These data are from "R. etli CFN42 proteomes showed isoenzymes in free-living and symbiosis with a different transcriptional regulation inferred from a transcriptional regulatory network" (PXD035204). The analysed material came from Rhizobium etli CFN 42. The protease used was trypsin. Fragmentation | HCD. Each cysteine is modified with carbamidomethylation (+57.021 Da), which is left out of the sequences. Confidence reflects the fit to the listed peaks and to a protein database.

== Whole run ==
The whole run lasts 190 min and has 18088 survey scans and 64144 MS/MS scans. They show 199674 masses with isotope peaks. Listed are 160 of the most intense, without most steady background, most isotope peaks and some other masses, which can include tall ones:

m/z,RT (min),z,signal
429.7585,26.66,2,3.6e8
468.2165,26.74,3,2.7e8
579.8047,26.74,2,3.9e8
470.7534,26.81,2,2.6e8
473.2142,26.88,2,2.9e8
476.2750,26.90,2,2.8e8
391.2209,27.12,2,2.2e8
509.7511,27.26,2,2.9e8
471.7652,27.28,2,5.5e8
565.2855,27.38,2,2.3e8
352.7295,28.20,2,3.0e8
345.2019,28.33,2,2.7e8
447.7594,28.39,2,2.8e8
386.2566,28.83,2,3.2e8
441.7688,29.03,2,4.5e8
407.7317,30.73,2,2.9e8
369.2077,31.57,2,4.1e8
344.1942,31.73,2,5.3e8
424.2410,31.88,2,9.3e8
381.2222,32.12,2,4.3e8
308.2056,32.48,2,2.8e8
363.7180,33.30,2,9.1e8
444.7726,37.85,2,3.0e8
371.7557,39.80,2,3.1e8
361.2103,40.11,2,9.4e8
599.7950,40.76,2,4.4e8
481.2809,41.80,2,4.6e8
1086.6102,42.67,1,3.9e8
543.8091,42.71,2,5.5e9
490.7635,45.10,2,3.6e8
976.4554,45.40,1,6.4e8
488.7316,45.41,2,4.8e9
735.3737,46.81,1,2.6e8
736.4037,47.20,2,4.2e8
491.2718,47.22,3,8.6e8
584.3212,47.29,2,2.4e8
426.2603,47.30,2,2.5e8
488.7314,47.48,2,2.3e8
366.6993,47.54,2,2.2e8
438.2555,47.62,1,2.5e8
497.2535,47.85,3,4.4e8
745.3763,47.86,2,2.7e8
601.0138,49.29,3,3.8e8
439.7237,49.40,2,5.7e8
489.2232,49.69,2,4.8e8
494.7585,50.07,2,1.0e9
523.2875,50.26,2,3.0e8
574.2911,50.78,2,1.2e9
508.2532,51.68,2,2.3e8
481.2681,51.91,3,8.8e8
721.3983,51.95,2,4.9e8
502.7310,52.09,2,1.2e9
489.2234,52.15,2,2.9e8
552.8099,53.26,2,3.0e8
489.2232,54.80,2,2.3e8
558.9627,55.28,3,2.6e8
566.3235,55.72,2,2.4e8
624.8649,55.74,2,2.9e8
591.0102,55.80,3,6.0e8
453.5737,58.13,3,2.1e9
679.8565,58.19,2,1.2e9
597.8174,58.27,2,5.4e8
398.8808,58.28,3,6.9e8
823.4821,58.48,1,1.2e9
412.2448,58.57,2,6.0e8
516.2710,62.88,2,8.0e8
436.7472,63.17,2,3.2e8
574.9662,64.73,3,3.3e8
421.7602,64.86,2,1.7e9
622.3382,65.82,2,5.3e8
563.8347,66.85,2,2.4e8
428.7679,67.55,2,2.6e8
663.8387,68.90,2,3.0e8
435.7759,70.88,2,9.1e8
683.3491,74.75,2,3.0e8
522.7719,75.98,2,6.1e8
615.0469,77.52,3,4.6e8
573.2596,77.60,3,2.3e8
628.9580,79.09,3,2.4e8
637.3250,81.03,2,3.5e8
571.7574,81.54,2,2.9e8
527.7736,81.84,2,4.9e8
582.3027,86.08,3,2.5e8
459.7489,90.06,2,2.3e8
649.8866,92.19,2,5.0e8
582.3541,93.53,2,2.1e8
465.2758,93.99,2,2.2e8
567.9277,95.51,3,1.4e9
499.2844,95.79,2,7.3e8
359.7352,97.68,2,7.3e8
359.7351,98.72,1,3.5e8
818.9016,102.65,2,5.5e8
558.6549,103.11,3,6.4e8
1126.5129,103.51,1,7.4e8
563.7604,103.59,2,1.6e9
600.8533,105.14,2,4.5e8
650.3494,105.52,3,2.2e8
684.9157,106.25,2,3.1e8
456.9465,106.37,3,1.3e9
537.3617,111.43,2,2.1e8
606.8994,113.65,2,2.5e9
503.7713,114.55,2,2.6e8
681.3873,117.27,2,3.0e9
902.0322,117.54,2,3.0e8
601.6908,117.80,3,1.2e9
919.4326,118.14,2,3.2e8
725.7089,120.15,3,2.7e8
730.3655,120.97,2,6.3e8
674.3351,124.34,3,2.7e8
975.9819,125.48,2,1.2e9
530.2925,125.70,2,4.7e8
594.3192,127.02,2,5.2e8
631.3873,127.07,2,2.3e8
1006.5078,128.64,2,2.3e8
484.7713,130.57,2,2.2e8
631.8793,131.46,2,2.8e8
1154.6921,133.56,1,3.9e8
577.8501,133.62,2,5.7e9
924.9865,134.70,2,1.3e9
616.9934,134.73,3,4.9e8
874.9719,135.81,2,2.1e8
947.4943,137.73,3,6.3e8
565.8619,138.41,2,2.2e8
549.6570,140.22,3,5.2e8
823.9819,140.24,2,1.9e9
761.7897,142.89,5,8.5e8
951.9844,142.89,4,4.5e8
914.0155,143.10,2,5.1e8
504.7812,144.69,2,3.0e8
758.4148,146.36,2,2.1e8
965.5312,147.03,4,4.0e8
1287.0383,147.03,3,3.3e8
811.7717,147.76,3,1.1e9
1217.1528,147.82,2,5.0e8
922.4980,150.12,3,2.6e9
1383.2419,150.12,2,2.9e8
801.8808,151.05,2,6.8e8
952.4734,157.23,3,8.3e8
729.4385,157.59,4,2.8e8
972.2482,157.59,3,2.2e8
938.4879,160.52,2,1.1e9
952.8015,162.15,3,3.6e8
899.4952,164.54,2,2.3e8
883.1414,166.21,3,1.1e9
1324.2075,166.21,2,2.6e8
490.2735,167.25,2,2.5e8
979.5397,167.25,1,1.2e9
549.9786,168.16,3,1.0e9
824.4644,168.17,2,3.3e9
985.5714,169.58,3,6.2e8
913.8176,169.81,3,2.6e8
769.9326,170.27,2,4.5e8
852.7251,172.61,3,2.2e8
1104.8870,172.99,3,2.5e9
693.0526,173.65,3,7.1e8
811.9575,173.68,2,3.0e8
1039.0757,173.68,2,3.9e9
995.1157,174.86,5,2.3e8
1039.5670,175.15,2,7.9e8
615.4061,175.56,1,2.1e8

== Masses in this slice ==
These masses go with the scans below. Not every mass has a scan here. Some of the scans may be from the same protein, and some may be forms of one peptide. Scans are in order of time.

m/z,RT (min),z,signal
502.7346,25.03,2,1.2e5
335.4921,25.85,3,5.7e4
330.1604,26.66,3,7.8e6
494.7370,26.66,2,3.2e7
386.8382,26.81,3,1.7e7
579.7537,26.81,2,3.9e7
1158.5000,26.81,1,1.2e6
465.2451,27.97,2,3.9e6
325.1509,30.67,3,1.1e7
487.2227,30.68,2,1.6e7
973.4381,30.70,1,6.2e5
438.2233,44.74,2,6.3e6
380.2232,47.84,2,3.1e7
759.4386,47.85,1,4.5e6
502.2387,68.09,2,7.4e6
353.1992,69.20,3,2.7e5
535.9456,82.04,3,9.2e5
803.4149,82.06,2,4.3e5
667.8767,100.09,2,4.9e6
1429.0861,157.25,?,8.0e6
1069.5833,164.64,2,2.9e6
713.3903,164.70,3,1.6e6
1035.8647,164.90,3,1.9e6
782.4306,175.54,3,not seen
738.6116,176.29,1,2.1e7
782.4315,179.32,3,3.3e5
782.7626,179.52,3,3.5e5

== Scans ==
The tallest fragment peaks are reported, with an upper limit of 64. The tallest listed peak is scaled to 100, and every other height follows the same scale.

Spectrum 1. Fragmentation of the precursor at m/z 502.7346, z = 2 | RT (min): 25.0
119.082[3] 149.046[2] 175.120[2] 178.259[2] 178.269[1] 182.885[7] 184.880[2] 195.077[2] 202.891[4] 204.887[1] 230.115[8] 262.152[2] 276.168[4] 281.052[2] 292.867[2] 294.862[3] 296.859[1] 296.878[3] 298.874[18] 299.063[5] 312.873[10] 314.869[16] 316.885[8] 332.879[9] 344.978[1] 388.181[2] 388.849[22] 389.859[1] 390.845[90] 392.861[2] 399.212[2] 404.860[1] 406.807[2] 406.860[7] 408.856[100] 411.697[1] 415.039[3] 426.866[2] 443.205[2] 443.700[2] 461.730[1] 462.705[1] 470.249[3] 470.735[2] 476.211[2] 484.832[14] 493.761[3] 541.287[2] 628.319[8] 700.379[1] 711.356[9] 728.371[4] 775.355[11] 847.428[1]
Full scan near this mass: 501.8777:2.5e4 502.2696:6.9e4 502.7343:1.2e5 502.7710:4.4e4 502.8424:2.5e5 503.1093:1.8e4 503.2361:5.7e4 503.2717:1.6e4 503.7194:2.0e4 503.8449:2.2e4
Ions assigned: 175.120 [y1+ +R] | 262.152 [y2+ +S] | 399.212 [y3+ +H] | 470.249 [y4+ +A] | 541.287 [y5+ +A] | 628.319 [y6+ +S] | 775.355 [y7+ +M[+15.9949]] | 388.181 [y7++] | 230.115 [b2+ +TQ] | 711.356 [y7-CH4SO+] | 443.205 [y8-H2O++] | 443.700 [y8-NH3++] | 470.735 [precursor-CH4SO++]
Top hit: TQM[+15.9949]SAAHSR (90%)
Source protein: 2-amino-3-ketobutyrate coenzyme A ligase (kbl, Q2K617)

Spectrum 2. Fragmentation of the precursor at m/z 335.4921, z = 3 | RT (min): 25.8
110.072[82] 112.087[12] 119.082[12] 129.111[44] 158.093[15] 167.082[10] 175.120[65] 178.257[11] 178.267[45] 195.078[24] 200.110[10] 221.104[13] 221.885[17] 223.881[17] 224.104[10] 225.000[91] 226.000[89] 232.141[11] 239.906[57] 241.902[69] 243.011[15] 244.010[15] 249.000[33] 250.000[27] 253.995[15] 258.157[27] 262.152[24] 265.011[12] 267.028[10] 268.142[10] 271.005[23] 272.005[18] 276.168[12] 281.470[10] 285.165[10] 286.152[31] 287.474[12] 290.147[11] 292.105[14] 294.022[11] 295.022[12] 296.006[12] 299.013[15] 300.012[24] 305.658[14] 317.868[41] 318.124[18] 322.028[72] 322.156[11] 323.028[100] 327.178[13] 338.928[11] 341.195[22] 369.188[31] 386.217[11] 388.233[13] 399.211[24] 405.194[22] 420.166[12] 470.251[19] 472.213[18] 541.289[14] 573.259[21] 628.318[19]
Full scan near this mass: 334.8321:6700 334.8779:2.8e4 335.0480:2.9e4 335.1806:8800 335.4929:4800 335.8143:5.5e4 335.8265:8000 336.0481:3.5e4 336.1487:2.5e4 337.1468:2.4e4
Same neutral mass as scan 1, in a different charge state. Recurring here: scan 1's y1+, y2+, y3+, y4+, y5+ and y6+.
Ions assigned: 175.120 [y1+ +R] | 262.152 [y2+ +S] | 399.211 [y3+ +H] | 200.110 [y3++] | 470.251 [y4+ +A] | 541.289 [y5+ +A] | 628.318 [y6+ +S] | 158.093 [y1-NH3+] | 305.658 [y6-H2O++] | 110.072 [imm. H] | 112.087 [imm. R-NH3]
Top hit: TQM[+15.9949]SAAHSR (99%)
Source protein: 2-amino-3-ketobutyrate coenzyme A ligase (kbl, Q2K617)

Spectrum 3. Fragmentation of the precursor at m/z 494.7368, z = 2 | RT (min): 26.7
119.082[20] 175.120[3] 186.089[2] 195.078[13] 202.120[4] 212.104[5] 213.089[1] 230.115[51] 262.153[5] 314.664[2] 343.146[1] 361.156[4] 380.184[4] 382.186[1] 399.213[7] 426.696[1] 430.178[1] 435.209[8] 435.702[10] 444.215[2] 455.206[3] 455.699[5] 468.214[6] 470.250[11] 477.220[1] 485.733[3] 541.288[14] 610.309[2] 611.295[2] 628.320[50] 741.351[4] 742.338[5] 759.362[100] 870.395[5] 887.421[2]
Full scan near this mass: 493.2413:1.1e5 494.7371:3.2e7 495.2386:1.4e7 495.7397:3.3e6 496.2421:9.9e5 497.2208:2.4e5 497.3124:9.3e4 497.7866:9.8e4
Against scan 2, the neutral mass is about 16.00 Da lighter. Recurring here: that scan's y1+, y2+, y3+, y4+, y5+ and y6+.
Ions assigned: 175.120 [y1+ +R] | 262.153 [y2+ +S] | 399.213 [y3+ +H] | 470.250 [y4+ +A] | 541.288 [y5+ +A] | 628.320 [y6+ +S] | 314.664 [y6++] | 759.362 [y7+ +M] | 380.184 [y7++] | 887.421 [y8+ +Q] | 444.215 [y8++] | 230.115 [b2+ +TQ] | 361.156 [b3+ +M] | 382.186 [y3-NH3+] | 610.309 [y6-H2O+] | 611.295 [y6-NH3+] | 741.351 [y7-H2O+] | 742.338 [y7-NH3+] | 870.395 [y8-NH3+] | 435.209 [y8-H2O++] | 435.702 [y8-NH3++] | 212.104 [b2-H2O+] | 213.089 [b2-NH3+] | 343.146 [b3-H2O+] | 430.178 [b4-H2O+] | 202.120 [a2+] | 485.733 [precursor-H2O++]
Top hit: TQMSAAHSR (99%)
Source protein: 2-amino-3-ketobutyrate coenzyme A ligase (kbl, Q2K617)

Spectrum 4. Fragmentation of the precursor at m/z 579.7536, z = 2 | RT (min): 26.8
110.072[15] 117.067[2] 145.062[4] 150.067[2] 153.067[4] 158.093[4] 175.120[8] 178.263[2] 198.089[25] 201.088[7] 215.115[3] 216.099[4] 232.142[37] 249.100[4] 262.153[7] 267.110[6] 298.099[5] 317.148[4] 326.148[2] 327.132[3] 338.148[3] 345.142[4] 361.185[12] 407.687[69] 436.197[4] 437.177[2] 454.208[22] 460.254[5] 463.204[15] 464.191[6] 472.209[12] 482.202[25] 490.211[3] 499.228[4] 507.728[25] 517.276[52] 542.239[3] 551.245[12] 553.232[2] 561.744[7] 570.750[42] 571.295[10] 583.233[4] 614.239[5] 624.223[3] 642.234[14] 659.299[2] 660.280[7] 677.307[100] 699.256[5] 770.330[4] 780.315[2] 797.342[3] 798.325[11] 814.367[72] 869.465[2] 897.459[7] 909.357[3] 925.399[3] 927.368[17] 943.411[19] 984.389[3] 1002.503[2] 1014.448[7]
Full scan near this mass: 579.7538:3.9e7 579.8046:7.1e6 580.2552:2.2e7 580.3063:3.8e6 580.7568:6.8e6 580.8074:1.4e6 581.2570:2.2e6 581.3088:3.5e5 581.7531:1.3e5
Ions assigned: 175.120 [y1+ +R] | 232.142 [y2+ +G] | 361.185 [y3+ +E] | 460.254 [y4+ +V] | 517.276 [y5+ +G] | 677.307 [y6+ +C] | 814.367 [y7+ +H] | 407.687 [y7++] | 943.411 [y8+ +E] | 472.209 [y8++] | 1014.448 [y9+ +A] | 507.728 [y9++] | 551.245 [y10++ +S] | 145.062 [b2+ +GS] | 216.099 [b3+ +A] | 345.142 [b4+ +E] | 482.202 [b5+ +H] | 642.234 [b6+ +C] | 699.256 [b7+ +G] | 798.325 [b8+ +V] | 927.368 [b9+ +E] | 464.191 [b9++] | 984.389 [b10+ +G] | 158.093 [y1-NH3+] | 215.115 [y2-NH3+] | 659.299 [y6-H2O+] | 660.280 [y6-NH3+] | 797.342 [y7-NH3+] | 925.399 [y8-H2O+] | 463.204 [y8-H2O++] | 542.239 [y10-H2O++] | 198.089 [b3-H2O+] | 327.132 [b4-H2O+] | 624.223 [b6-H2O+] | 780.315 [b8-H2O+] | 909.357 [b9-H2O+] | 117.067 [a2+] | 317.148 [a4+] | 454.208 [a5+] | 614.239 [a6+] | 770.330 [a8+] | 570.750 [precursor-H2O++] | 201.088 [AE internal] | 249.100 [EH-H2O internal] | 267.110 [EH internal] | 298.099 [HC internal] | 338.148 [AEH internal] | 110.072 [imm. H]
Top hit: GSAEHCGVEGR (99%)
Source protein: 2-amino-3-ketobutyrate coenzyme A ligase (kbl, Q2K617)

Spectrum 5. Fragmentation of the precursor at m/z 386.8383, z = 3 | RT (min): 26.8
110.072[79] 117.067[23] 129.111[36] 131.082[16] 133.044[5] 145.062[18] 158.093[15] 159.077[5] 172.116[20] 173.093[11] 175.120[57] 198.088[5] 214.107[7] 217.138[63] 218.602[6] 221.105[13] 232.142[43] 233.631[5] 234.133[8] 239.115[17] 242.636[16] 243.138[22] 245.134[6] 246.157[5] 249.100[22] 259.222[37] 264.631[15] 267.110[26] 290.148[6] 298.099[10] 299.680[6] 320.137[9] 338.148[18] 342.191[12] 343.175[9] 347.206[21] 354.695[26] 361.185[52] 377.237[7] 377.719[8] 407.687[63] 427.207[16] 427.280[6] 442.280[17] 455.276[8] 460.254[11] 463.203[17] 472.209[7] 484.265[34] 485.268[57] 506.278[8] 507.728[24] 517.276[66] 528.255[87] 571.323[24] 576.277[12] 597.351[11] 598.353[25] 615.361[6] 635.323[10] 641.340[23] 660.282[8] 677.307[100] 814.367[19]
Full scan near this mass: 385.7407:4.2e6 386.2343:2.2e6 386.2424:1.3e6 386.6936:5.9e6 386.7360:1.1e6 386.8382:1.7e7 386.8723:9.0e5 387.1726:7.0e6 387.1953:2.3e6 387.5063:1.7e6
The same neutral mass as scan 4, in a different charge state and at about the same time. Shared peaks include scan 4's y3+, y4+, y5+, y6+, y7+, y7++, y8++ and y9++.
Ions assigned: 175.120 [y1+ +R] | 232.142 [y2+ +G] | 361.185 [y3+ +E] | 460.254 [y4+ +V] | 517.276 [y5+ +G] | 677.307 [y6+ +C] | 814.367 [y7+ +H] | 407.687 [y7++] | 472.209 [y8++ +E] | 507.728 [y9++ +A] | 145.062 [b2+ +GS] | 158.093 [y1-NH3+] | 343.175 [y3-H2O+] | 660.282 [y6-NH3+] | 463.203 [y8-H2O++] | 198.088 [b3-H2O+] | 117.067 [a2+] | 131.082 [SA-CO internal] | 159.077 [SA internal] | 239.115 [EH-CO internal] | 249.100 [EH-H2O internal] | 267.110 [EH internal] | 298.099 [HC internal] | 320.137 [AEH-H2O internal] | 338.148 [AEH internal] | 110.072 [imm. H] | 133.044 [imm. C(cam)]
Top hit: GSAEHCGVEGR (99%)
Source protein: 2-amino-3-ketobutyrate coenzyme A ligase (kbl, Q2K617)

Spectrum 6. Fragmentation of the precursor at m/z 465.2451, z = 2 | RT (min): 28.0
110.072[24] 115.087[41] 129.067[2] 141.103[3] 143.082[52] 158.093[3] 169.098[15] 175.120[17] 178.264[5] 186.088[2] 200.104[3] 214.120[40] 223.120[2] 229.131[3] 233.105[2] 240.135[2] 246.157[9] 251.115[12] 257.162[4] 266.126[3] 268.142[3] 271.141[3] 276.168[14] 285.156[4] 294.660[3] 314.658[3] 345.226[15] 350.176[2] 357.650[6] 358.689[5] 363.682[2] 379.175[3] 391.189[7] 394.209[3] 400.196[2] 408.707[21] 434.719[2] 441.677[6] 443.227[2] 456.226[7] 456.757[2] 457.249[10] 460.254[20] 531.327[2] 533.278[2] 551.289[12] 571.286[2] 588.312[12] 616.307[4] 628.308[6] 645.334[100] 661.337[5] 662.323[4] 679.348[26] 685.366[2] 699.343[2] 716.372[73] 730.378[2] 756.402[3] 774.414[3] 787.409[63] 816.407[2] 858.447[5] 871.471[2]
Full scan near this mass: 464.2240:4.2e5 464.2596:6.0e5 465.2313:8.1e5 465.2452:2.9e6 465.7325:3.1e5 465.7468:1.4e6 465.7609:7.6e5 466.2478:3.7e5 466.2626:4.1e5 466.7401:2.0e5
Ions assigned: 175.120 [y1+ +R] | 246.157 [y2+ +A] | 345.226 [y3+ +V] | 460.254 [y4+ +D] | 588.312 [y5+ +Q] | 294.660 [y5++] | 645.334 [y6+ +G] | 716.372 [y7+ +A] | 358.689 [y7++] | 787.409 [y8+ +A] | 394.209 [y8++] | 858.447 [y9+ +A] | 143.082 [b2+ +AA] | 214.120 [b3+ +A] | 285.156 [b4+ +A] | 158.093 [y1-NH3+] | 229.131 [y2-NH3+] | 443.227 [y4-NH3+] | 571.286 [y5-NH3+] | 628.308 [y6-NH3+] | 314.658 [y6-NH3++] | 699.343 [y7-NH3+] | 350.176 [y7-NH3++] | 115.087 [a2+] | 257.162 [a4+] | 129.067 [AG internal] | 186.088 [GQ internal] | 200.104 [AAG internal] | 271.141 [AAAG internal]
Top hit: AAAAGQDVAR (99%)
Source protein: Precorrin-4 C11-methyltransferase protein (cobM, Q2JZY2)

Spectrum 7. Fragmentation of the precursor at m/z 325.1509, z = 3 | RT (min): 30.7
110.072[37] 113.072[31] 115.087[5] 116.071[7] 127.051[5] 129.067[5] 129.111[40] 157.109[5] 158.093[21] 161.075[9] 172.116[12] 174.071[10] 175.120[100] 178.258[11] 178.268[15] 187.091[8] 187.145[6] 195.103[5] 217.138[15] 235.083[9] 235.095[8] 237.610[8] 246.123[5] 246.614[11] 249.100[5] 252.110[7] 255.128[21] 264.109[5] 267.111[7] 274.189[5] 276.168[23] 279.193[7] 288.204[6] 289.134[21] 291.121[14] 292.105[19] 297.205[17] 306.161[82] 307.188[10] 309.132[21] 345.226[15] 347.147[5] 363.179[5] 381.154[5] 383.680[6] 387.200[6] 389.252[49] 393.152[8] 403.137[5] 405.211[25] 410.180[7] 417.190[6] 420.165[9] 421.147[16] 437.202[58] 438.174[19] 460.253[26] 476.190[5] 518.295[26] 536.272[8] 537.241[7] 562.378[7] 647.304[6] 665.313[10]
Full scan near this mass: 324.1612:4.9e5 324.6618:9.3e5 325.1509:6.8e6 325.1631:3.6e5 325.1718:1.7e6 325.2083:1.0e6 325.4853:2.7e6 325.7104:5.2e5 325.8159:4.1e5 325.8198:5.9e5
Ions assigned: 175.120 [y1+ +R] | 306.161 [y2+ +M] | 437.202 [y3+ +M] | 536.272 [y4+ +V] | 665.313 [y5+ +E] | 309.132 [b3+ +GNH] | 438.174 [b4+ +E] | 537.241 [b5+ +V] | 157.109 [y1-H2O+] | 158.093 [y1-NH3+] | 289.134 [y2-NH3+] | 647.304 [y5-H2O+] | 291.121 [b3-H2O+] | 292.105 [b3-NH3+] | 420.165 [b4-H2O+] | 421.147 [b4-NH3+] | 410.180 [a4+] | 249.100 [HE-H2O internal] | 252.110 [NH internal] | 267.111 [HE internal] | 381.154 [NHE internal] | 110.072 [imm. H]
Top hit: GNHEVMMR (99%)
Source protein: Aconitate hydratase (acnA, Q2K397)

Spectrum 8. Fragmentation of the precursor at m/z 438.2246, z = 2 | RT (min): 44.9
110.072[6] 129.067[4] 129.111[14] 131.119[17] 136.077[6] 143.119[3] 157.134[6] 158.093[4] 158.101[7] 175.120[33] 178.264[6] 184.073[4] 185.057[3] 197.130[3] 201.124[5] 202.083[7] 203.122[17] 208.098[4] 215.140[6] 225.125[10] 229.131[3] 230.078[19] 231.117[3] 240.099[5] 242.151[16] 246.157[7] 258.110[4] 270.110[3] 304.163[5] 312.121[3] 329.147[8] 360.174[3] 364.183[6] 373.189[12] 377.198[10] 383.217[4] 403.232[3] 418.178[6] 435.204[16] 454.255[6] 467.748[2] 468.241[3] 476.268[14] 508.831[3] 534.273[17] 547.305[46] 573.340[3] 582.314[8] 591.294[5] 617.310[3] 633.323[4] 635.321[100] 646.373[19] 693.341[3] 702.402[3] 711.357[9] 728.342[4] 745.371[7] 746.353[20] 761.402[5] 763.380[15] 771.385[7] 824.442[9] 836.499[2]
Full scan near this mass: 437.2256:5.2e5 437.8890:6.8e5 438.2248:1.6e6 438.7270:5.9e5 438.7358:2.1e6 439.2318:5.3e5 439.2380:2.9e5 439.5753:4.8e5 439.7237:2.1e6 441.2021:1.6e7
Ions assigned: 175.120 [y1+ +R] | 246.157 [y2+ +A] | 377.198 [y3+ +M] | 476.268 [y4+ +V] | 547.305 [y5+ +A] | 646.373 [y6+ +V] | 761.402 [y7+ +D] | 230.078 [b2+ +ND] | 329.147 [b3+ +V] | 158.093 [y1-NH3+] | 229.131 [y2-NH3+] | 360.174 [y3-NH3+] | 312.121 [b3-NH3+] | 202.083 [a2+]
Top hit: NDVAVMAR (99%)
Source protein: Amino acid ABC transporter, substrate-binding protein (RHE_CH02269, Q2K7Y7)
Looks chimeric with: MVEQLEQAHAR (3+), giving 231.117 [b2+] | 383.217 [y3+] | 454.255 [y4+] | 582.314 [y5+] | 711.357 [y6+] | 824.442 [y7+]

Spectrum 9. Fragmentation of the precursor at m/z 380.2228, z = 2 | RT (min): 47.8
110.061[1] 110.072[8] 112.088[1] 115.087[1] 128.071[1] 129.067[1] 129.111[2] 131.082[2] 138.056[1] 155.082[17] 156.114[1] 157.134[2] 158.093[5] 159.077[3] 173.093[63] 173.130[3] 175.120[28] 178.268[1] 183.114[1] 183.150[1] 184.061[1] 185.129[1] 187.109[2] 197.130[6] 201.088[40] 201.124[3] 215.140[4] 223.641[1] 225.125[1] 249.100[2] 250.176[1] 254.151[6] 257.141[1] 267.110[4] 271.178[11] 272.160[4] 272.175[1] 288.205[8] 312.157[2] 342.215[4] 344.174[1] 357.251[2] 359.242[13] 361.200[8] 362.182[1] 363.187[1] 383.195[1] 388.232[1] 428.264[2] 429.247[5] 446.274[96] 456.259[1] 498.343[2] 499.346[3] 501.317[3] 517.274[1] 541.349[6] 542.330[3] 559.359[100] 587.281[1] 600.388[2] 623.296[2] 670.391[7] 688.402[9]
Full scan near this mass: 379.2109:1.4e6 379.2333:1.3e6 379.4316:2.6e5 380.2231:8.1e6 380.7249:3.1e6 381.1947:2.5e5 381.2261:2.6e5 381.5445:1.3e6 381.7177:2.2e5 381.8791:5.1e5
Ions assigned: 175.120 [y1+ +R] | 288.205 [y2+ +L] | 359.242 [y3+ +A] | 446.274 [y4+ +S] | 223.641 [y4++] | 559.359 [y5+ +I] | 688.402 [y6+ +E] | 201.088 [b2+ +AE] | 158.093 [y1-NH3+] | 271.178 [y2-NH3+] | 342.215 [y3-NH3+] | 428.264 [y4-H2O+] | 429.247 [y4-NH3+] | 541.349 [y5-H2O+] | 542.330 [y5-NH3+] | 670.391 [y6-H2O+] | 383.195 [b4-H2O+] | 173.093 [a2+] | 131.082 [SA-CO internal] | 157.134 [AL-CO internal] | 159.077 [SA internal] | 173.130 [IS-CO internal] | 183.114 [IS-H2O internal] | 185.129 [AL internal] | 201.124 [IS internal] | 254.151 [ISA-H2O internal] | 272.160 [ISA internal] | 112.088 [imm. R-NH3]
Top hit: AEISALR (85%) or AELSALR (10%)
Source protein: 2-amino-3-ketobutyrate coenzyme A ligase (kbl, Q2K617)

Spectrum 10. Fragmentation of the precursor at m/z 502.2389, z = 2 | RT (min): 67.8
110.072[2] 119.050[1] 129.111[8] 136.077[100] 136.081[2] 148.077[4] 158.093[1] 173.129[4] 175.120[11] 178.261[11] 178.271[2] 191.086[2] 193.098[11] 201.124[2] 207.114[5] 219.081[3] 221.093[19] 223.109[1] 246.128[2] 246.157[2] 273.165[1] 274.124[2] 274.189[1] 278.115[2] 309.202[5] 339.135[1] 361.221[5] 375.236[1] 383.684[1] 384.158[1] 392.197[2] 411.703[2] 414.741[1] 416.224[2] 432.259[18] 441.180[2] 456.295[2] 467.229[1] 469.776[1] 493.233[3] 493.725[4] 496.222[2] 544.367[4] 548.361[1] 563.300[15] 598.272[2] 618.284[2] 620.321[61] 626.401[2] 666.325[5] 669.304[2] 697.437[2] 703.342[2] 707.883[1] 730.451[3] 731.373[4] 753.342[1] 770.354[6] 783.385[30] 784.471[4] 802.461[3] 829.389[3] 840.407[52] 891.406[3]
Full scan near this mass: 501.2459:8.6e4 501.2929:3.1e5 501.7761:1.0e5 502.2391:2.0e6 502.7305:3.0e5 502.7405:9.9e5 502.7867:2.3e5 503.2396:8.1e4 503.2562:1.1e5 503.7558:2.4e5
Ions assigned: 175.120 [y1+ +R] | 274.189 [y2+ +V] | 361.221 [y3+ +S] | 432.259 [y4+ +A] | 563.300 [y5+ +M] | 620.321 [y6+ +G] | 783.385 [y7+ +Y] | 392.197 [y7++] | 840.407 [y8+ +G] | 221.093 [b2+ +YG] | 384.158 [b3+ +Y] | 441.180 [b4+ +G] | 158.093 [y1-NH3+] | 383.684 [y7-NH3++] | 411.703 [y8-H2O++] | 193.098 [a2+] | 493.233 [precursor-H2O++] | 493.725 [precursor-NH3++] | 278.115 [GYG internal] | 136.077 [imm. Y]
Top hit: YGYGMASVR (99%)
Source protein: 2-amino-3-ketobutyrate coenzyme A ligase (kbl, Q2K617)

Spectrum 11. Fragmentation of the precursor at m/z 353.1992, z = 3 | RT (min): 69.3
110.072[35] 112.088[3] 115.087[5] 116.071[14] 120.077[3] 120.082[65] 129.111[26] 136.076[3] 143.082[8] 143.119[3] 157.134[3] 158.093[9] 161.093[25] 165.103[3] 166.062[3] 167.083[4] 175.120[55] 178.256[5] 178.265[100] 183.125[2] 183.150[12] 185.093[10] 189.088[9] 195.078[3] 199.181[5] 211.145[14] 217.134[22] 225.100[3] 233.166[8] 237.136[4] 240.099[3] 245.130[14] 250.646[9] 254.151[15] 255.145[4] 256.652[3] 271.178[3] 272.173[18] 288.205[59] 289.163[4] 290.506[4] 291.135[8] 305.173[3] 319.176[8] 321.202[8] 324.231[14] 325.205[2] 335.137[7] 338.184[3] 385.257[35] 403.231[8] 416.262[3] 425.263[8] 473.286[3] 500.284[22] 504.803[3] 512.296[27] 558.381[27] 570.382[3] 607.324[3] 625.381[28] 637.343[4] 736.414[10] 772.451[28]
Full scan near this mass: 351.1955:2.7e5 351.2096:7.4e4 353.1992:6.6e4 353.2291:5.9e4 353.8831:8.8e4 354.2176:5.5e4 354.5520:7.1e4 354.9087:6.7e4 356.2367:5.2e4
Ions assigned: 175.120 [y1+ +R] | 288.205 [y2+ +L] | 425.263 [y3+ +H] | 512.296 [y4+ +S] | 256.652 [y4++] | 625.381 [y5+ +L] | 772.451 [y6+ +F] | 290.506 [y7+++ +P] | 189.088 [b2+ +TS] | 158.093 [y1-NH3+] | 271.178 [y2-NH3+] | 161.093 [a2+] | 167.083 [SP-H2O internal] | 185.093 [SP internal] | 217.134 [PF-CO internal] | 225.100 [SH internal] | 245.130 [PF internal] | 338.184 [LSH internal] | 110.072 [imm. H] | 112.088 [imm. R-NH3] | 120.082 [imm. F]
Top hit: TSPFLSHLR (98%)
Source protein: 2-amino-3-ketobutyrate coenzyme A ligase (kbl, Q2K617)

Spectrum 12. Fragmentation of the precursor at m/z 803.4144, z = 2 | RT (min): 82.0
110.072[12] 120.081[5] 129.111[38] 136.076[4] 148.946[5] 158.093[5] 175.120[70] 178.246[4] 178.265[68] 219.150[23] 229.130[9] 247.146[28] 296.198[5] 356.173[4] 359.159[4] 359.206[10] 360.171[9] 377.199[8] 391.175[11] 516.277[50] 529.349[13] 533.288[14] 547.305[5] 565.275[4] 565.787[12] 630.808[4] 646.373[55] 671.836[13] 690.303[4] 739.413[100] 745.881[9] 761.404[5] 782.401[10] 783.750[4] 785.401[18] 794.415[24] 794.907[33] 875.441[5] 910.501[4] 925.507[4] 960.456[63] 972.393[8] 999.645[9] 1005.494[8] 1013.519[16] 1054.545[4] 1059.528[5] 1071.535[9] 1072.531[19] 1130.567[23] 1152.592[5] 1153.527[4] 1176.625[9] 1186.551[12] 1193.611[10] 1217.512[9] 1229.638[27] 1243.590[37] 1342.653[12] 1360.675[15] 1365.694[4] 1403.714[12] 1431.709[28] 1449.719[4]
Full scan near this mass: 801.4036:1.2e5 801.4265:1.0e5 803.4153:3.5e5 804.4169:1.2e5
Compared with scan 8, this peptide measures about 730.38 Da heavier. Shared peaks include scan 8's y1+, y3+, y5+, y6+ and y7+. Shifted by that mass: scan 8's b2+ to 960.456 (b9+ here), b3+ to 1059.528 (b10+ here).
Ions assigned: 175.120 [y1+ +R] | 377.199 [y3+ +MA] | 547.305 [y5+ +AV] | 646.373 [y6+ +V] | 761.404 [y7+ +D] | 875.441 [y8+ +N] | 516.277 [y9++ +R] | 630.808 [y12++ +GGD] | 247.146 [b2+ +VF] | 960.456 [b9+] | 1059.528 [b10+ +V] | 1130.567 [b11+ +A] | 565.787 [b11++] | 1229.638 [b12+ +V] | 1360.675 [b13+ +M] | 1431.709 [b14+ +A] | 158.093 [y1-NH3+] | 360.171 [y3-NH3+] | 565.275 [y10-NH3++] | 1243.590 [y12-NH3+] | 1342.653 [b13-H2O+] | 671.836 [b13-H2O++] | 219.150 [a2+] | 1403.714 [a14+] | 794.415 [precursor-H2O++] | 794.907 [precursor-NH3++] | 120.081 [imm. F]
Top hit: VFVGGDRNDVAVMAR (99%)
Source protein: Amino acid ABC transporter, substrate-binding protein (RHE_CH02269, Q2K7Y7)

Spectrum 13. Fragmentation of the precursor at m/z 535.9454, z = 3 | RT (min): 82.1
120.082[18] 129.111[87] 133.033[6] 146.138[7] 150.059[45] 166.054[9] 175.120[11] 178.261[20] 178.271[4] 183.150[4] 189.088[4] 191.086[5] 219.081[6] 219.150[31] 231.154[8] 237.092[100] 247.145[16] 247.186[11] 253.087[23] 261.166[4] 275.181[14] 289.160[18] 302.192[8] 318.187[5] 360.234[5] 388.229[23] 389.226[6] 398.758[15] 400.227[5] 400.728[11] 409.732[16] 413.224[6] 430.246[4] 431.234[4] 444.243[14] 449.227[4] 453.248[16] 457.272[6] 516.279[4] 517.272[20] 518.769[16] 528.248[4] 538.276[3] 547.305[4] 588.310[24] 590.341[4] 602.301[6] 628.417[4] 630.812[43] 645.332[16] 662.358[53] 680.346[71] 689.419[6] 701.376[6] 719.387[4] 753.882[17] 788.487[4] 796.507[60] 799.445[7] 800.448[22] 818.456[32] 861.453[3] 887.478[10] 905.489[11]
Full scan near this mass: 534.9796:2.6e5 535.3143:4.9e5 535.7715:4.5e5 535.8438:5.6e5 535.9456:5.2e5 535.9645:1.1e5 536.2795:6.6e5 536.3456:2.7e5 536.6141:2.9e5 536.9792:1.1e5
The same neutral mass as scan 12, in a different charge state and at about the same time. Recurring here: that scan's b2+, y1+, y5+, y9++ and y12++.
Ions assigned: 175.120 [y1+ +R] | 547.305 [y5+] | 516.279 [y9++] | 602.301 [y11++ +GD] | 630.812 [y12++ +G] | 680.346 [y13++ +V] | 753.882 [y14++ +F] | 247.145 [b2+ +VF] | 219.150 [a2+] | 120.082 [imm. F]
Top hit: VFVGGDRNDVAVMAR (99%)
Source protein: Amino acid ABC transporter, substrate-binding protein (RHE_CH02269, Q2K7Y7)

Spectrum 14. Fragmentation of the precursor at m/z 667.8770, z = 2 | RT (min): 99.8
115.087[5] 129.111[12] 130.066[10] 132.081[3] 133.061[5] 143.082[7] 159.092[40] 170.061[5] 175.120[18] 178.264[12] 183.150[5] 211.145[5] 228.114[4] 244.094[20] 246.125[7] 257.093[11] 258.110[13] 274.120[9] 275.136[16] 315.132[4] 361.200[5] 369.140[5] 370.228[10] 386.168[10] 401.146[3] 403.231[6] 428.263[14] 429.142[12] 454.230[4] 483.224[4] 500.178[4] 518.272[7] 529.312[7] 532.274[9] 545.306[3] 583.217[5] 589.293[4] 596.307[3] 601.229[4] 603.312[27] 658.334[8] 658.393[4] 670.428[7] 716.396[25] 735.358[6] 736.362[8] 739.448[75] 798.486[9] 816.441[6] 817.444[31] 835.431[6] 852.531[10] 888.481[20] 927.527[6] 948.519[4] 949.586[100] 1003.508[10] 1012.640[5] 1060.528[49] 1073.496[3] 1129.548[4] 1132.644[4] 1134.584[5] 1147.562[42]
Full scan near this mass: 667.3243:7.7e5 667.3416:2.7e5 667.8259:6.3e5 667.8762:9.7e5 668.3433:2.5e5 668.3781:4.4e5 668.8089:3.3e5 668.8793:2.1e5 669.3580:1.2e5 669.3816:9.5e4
Ions assigned: 175.120 [y1+ +R] | 428.263 [y4+ +PGV] | 529.312 [y5+ +T] | 739.448 [y7+ +PL] | 370.228 [y7++] | 852.531 [y8+ +L] | 949.586 [y9+ +P] | 143.082 [b2+ +AA] | 258.110 [b3+ +D] | 386.168 [b4+ +Q] | 483.224 [b5+ +P] | 596.307 [b6+ +L] | 369.140 [b4-NH3+] | 115.087 [a2+] | 315.132 [ADQ internal] | 454.230 [DQPL internal]
Top hit: AADQPLPLTPGVR (99%)
Source protein: Amino acid ABC transporter, substrate-binding protein (RHE_CH02269, Q2K7Y7)

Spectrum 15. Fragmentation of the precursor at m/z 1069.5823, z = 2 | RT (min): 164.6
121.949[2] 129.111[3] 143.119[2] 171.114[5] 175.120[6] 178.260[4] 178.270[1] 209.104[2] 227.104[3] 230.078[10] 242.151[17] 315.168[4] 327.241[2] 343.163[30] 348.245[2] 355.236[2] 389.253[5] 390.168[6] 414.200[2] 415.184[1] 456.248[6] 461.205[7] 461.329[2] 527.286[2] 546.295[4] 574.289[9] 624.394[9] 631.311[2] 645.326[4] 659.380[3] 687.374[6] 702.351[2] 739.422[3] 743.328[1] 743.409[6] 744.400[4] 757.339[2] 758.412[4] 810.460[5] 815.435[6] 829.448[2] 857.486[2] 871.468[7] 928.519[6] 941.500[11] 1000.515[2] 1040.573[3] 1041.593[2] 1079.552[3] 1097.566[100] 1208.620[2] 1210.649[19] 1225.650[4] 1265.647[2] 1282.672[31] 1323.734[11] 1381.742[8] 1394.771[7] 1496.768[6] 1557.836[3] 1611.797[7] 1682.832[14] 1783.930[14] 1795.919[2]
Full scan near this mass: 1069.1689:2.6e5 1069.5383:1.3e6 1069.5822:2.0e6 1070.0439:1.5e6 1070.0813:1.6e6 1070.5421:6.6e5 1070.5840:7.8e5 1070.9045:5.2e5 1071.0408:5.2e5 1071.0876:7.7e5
Ions assigned: 175.120 [y1+ +R] | 389.253 [y3+ +TL] | 743.409 [y7+] | 871.468 [y9+ +GA] | 1000.515 [y10+ +E] | 1097.566 [y11+ +P] | 1210.649 [y12+ +L] | 1323.734 [y13+ +L] | 1394.771 [y14+ +A] | 1557.836 [y15+ +Y] | 1783.930 [y17+ +PE] | 171.114 [b2+ +AV] | 242.151 [b3+ +A] | 355.236 [b4+ +L] | 744.400 [b7+ +PEY] | 815.435 [b8+ +A] | 928.519 [b9+ +L] | 1079.552 [y11-H2O+] | 143.119 [a2+] | 327.241 [a4+] | 227.104 [PE internal] | 390.168 [PEY internal] | 461.205 [PEYA internal] | 574.289 [PEYAL internal] | 687.374 [PEYALL internal]
Top hit: AVALPEYALLPEGAPAADTLR (99%)
Source protein: Amino acid ABC transporter, substrate-binding protein (RHE_CH02269, Q2K7Y7)

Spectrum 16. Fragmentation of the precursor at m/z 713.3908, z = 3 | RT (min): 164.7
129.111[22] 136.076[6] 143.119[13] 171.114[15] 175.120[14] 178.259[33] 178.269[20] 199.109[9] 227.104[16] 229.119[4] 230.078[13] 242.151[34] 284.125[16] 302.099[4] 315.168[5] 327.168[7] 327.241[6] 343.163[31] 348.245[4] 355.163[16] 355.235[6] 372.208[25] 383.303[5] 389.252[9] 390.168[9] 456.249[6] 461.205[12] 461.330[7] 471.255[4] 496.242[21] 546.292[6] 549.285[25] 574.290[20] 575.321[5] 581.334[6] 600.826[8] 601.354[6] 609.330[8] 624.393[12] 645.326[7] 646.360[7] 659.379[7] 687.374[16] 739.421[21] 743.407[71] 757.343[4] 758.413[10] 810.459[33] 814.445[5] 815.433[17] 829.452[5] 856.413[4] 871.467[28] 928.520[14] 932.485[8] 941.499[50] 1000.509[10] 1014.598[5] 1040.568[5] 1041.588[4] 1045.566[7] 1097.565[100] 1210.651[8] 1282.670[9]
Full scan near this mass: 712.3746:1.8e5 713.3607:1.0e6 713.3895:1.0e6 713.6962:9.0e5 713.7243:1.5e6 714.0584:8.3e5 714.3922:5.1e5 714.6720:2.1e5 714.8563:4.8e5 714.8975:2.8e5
Same neutral mass as scan 15, at another charge and at about the same time. Shared peaks include scan 15's b9+, y1+, y3+, y7+, y9+, y10+, y11+ and y12+.
Ions assigned: 175.120 [y1+ +R] | 389.252 [y3+ +TL] | 575.321 [y5+ +AD] | 646.360 [y6+ +A] | 743.407 [y7+ +P] | 372.208 [y7++] | 814.445 [y8+ +A] | 871.467 [y9+ +G] | 1000.509 [y10+ +E] | 1097.565 [y11+ +P] | 549.285 [y11++] | 1210.651 [y12+ +L] | 171.114 [b2+ +AV] | 242.151 [b3+ +A] | 355.235 [b4+ +L] | 581.334 [b6+ +PE] | 815.433 [b8+ +YA] | 928.520 [b9+ +L] | 315.168 [y6-NH3++] | 143.119 [a2+] | 327.241 [a4+] | 199.109 [PE-CO internal] | 227.104 [PE internal] | 284.125 [PEG internal] | 355.163 [PEGA internal] | 390.168 [PEY internal] | 461.205 [PEYA internal] | 574.290 [PEYAL internal] | 687.374 [PEYALL internal] | 136.076 [imm. Y]
Top hit: AVALPEYALLPEGAPAADTLR (99%)
Source protein: Amino acid ABC transporter, substrate-binding protein (RHE_CH02269, Q2K7Y7)

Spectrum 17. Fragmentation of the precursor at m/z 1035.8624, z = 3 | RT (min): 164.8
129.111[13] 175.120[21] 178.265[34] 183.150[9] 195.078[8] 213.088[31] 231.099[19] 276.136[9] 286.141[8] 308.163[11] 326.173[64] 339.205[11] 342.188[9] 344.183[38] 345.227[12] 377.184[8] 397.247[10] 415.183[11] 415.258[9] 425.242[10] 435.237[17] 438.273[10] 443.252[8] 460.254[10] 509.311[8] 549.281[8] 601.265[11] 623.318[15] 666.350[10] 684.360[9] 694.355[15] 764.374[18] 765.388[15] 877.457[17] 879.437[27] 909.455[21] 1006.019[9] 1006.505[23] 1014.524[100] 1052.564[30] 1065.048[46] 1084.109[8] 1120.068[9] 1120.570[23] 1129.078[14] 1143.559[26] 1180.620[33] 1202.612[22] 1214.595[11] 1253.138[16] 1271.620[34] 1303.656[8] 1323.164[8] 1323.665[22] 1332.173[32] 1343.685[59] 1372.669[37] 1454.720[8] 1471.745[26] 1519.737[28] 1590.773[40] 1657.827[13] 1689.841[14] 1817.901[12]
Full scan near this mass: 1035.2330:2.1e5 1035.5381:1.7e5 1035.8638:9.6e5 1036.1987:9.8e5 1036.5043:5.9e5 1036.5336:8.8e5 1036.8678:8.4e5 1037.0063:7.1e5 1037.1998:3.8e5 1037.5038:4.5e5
Ions assigned: 175.120 [y1+ +R] | 435.237 [y3+ +PY] | 549.281 [y4+ +N] | 764.374 [y6+ +SQ] | 877.457 [y7+ +L] | 1006.505 [y8+ +E] | 1143.559 [y9+ +H] | 1214.595 [y10+ +A] | 1271.620 [y11+ +G] | 1372.669 [y12+ +T] | 1519.737 [y13+ +F] | 1590.773 [y14+ +A] | 1689.841 [y15+ +V] | 1817.901 [y17+ +GA] | 909.455 [y17++] | 1014.524 [y19++ +PI] | 1065.048 [y20++ +T] | 1129.078 [y21++ +Q] | 1202.612 [y22++ +F] | 1253.138 [y23++ +T] | 1303.656 [y24++ +T] | 1332.173 [y25++ +G] | 231.099 [b2+ +ET] | 344.183 [b3+ +L] | 443.252 [b4+ +V] | 1006.019 [y19-NH3++] | 1120.068 [y21-H2O++] | 1120.570 [y21-NH3++] | 1323.164 [y25-H2O++] | 1323.665 [y25-NH3++] | 213.088 [b2-H2O+] | 326.173 [b3-H2O+] | 425.242 [b4-H2O+] | 684.360 [b7-H2O+] | 415.258 [a4+] | 276.136 [FQ internal] | 339.205 [PIGA internal] | 377.184 [TFQ internal] | 438.273 [PIGAV internal] | 509.311 [PIGAVA internal]
Top hit: ETLVGTTFQTPIGAVAFTGAHELSQNPYR (99%)
Source protein: Amino acid ABC transporter, substrate-binding protein (RHE_CH02269, Q2K7Y7)

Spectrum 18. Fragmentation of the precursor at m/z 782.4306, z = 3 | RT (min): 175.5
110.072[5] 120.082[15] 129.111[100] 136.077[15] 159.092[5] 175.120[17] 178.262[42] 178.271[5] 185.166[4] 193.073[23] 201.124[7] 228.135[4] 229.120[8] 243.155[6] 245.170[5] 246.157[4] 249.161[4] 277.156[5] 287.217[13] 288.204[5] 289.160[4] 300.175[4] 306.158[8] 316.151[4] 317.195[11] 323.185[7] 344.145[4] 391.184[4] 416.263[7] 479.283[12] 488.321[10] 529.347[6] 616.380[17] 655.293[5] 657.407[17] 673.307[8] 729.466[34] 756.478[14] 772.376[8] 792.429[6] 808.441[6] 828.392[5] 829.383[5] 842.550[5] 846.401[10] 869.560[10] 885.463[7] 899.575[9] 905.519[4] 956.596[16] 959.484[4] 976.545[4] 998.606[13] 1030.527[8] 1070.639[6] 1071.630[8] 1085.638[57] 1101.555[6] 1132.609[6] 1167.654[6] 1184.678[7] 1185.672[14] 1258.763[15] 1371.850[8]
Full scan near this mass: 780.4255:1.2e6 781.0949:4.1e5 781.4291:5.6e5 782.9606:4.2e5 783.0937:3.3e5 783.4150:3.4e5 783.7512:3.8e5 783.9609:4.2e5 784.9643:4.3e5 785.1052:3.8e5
Ions assigned: 175.120 [y1+ +R] | 288.204 [y2+ +L] | 488.321 [y4+ +TV] | 616.380 [y5+ +Q] | 729.466 [y6+ +L] | 842.550 [y7+ +I] | 899.575 [y8+ +G] | 956.596 [y9+ +G] | 1070.639 [y10+ +N] | 1184.678 [y11+ +N] | 316.151 [b3+ +VDT] | 673.307 [b6+ +LDE] | 772.376 [b7+ +V] | 885.463 [b8+ +I] | 1167.654 [y11-NH3+] | 655.293 [b6-H2O+] | 228.135 [GGI internal] | 344.145 [DEV internal] | 136.077 [imm. Y]
Top hit: VDTLDEVIYLNNGGILQTVLR (99%)
Source protein: Aconitate hydratase (acnA, Q2K397)

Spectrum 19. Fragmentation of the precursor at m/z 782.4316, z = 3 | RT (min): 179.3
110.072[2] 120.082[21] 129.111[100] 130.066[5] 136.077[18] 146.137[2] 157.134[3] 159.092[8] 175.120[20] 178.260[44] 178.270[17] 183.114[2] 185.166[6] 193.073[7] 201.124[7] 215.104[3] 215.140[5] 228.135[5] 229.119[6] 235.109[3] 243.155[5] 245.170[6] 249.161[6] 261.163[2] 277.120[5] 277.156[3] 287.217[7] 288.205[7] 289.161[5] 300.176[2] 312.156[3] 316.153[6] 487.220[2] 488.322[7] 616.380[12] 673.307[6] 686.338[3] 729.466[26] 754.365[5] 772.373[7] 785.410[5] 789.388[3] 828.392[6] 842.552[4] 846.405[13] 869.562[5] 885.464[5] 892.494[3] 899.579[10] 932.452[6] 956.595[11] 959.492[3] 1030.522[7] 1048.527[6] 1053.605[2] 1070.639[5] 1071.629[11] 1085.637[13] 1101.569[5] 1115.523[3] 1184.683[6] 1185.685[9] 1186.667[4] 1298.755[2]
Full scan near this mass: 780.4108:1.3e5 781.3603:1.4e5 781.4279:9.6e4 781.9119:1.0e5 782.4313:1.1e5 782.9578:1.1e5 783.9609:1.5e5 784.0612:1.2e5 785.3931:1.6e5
Same precursor as scan 18, but 4 min later. Shared peaks include scan 18's y4+, y5+, y6+, y7+, y8+, y9+, y10+ and y11+.
Ions assigned: 175.120 [y1+ +R] | 288.205 [y2+ +L] | 488.322 [y4+ +TV] | 616.380 [y5+ +Q] | 729.466 [y6+ +L] | 842.552 [y7+ +I] | 899.579 [y8+ +G] | 956.595 [y9+ +G] | 1070.639 [y10+ +N] | 1184.683 [y11+ +N] | 215.104 [b2+ +VD] | 316.153 [b3+ +T] | 673.307 [b6+ +LDE] | 772.373 [b7+ +V] | 885.464 [b8+ +I] | 1048.527 [b9+ +Y] | 1053.605 [y10-NH3+] | 754.365 [b7-H2O+] | 1030.522 [b9-H2O+] | 228.135 [GGI internal] | 136.077 [imm. Y]
Top hit: VDTLDEVIYLNNGGILQTVLR (99%)
Source protein: Aconitate hydratase (acnA, Q2K397)

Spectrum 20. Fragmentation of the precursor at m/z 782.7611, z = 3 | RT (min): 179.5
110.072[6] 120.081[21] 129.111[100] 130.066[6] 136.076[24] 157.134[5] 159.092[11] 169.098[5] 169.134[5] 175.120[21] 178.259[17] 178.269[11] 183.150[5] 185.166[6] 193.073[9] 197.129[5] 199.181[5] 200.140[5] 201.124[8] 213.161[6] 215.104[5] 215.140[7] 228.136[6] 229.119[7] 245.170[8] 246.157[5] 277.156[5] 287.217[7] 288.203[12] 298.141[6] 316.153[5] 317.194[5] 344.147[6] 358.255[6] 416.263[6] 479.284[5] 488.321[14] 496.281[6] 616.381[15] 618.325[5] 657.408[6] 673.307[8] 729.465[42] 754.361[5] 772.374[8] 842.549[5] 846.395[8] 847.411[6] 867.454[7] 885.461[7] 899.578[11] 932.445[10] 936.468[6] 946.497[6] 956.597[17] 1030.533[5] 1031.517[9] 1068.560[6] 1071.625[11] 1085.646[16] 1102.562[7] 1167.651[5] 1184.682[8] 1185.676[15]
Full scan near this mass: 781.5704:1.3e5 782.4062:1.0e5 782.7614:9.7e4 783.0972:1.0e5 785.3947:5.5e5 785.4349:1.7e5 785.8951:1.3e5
Compared with scan 19, this peptide measures about 0.99 Da heavier. The peaks in common include that scan's y1+, y2+, y4+, y5+, y6+, y7+, y8+ and y9+. Shifted by that mass: scan 19's y10+ to 1071.625.
Ions assigned: 175.120 [y1+ +R] | 288.203 [y2+ +L] | 488.321 [y4+ +TV] | 616.381 [y5+ +Q] | 729.465 [y6+ +L] | 842.549 [y7+ +I] | 899.578 [y8+ +G] | 956.597 [y9+ +G] | 1071.625 [y10+ +N[+0.9840]] | 215.104 [b2+ +VD] | 316.153 [b3+ +T] | 673.307 [b6+ +LDE] | 772.374 [b7+ +V] | 885.461 [b8+ +I] | 1167.651 [y11-H2O+] | 298.141 [b3-H2O+] | 754.361 [b7-H2O+] | 867.454 [b8-H2O+] | 228.136 [GGI internal] | 344.147 [DEV internal] | 136.076 [imm. Y]
Top hit: VDTLDEVIYLNN[+0.9840]GGILQTVLR (95%)
Source protein: Aconitate hydratase (acnA, Q2K397)

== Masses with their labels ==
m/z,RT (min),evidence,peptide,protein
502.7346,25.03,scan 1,TQM[+15.9949]SAAHSR,kbl
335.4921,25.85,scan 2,TQM[+15.9949]SAAHSR,kbl
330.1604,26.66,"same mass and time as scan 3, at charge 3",TQMSAAHSR,kbl
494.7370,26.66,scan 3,TQMSAAHSR,kbl
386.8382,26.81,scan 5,GSAEHCGVEGR,kbl
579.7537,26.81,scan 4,GSAEHCGVEGR,kbl
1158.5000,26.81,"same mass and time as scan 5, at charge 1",GSAEHCGVEGR,kbl
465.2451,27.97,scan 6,AAAAGQDVAR,cobM
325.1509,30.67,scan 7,GNHEVMMR,acnA
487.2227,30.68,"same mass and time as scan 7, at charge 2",GNHEVMMR,acnA
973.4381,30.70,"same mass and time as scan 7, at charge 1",GNHEVMMR,acnA
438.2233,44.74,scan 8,NDVAVMAR,"Amino acid ABC transporter, substrate-binding protein (Q2K7Y7)"
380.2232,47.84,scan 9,AEISALR,kbl
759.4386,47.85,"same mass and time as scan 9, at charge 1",AEISALR,kbl
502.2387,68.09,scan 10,YGYGMASVR,kbl
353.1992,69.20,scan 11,TSPFLSHLR,kbl
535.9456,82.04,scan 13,VFVGGDRNDVAVMAR,"Amino acid ABC transporter, substrate-binding protein (Q2K7Y7)"
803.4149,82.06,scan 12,VFVGGDRNDVAVMAR,"Amino acid ABC transporter, substrate-binding protein (Q2K7Y7)"
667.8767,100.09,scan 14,AADQPLPLTPGVR,"Amino acid ABC transporter, substrate-binding protein (Q2K7Y7)"
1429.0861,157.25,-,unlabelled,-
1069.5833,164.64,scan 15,AVALPEYALLPEGAPAADTLR,"Amino acid ABC transporter, substrate-binding protein (Q2K7Y7)"
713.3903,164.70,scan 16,AVALPEYALLPEGAPAADTLR,"Amino acid ABC transporter, substrate-binding protein (Q2K7Y7)"
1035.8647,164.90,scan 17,ETLVGTTFQTPIGAVAFTGAHELSQNPYR,"Amino acid ABC transporter, substrate-binding protein (Q2K7Y7)"
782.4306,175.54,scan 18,VDTLDEVIYLNNGGILQTVLR,acnA
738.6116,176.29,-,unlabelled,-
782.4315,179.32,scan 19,VDTLDEVIYLNNGGILQTVLR,acnA
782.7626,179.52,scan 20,VDTLDEVIYLNN[+0.9840]GGILQTVLR,acnA

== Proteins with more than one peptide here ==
- Scans 1, 2, 3, 4, 5, 9, 10 and 11: 5 peptides of 2-amino-3-ketobutyrate coenzyme A ligase (kbl, Q2K617). These scans cover residues 2-17, 72-80, 222-232 and 367-375 of its 395 residues.
- Scans 7, 18, 19 and 20: 2 peptides of Aconitate hydratase (acnA, Q2K397). These scans cover residues 714-721 and 872-892 of its 896 residues.
- Scans 8, 12, 13, 14, 15, 16 and 17: 5 peptides of Amino acid ABC transporter, substrate-binding protein (RHE_CH02269, Q2K7Y7). These scans cover residues 213-227, 246-279 and 315-343 of its 360 residues.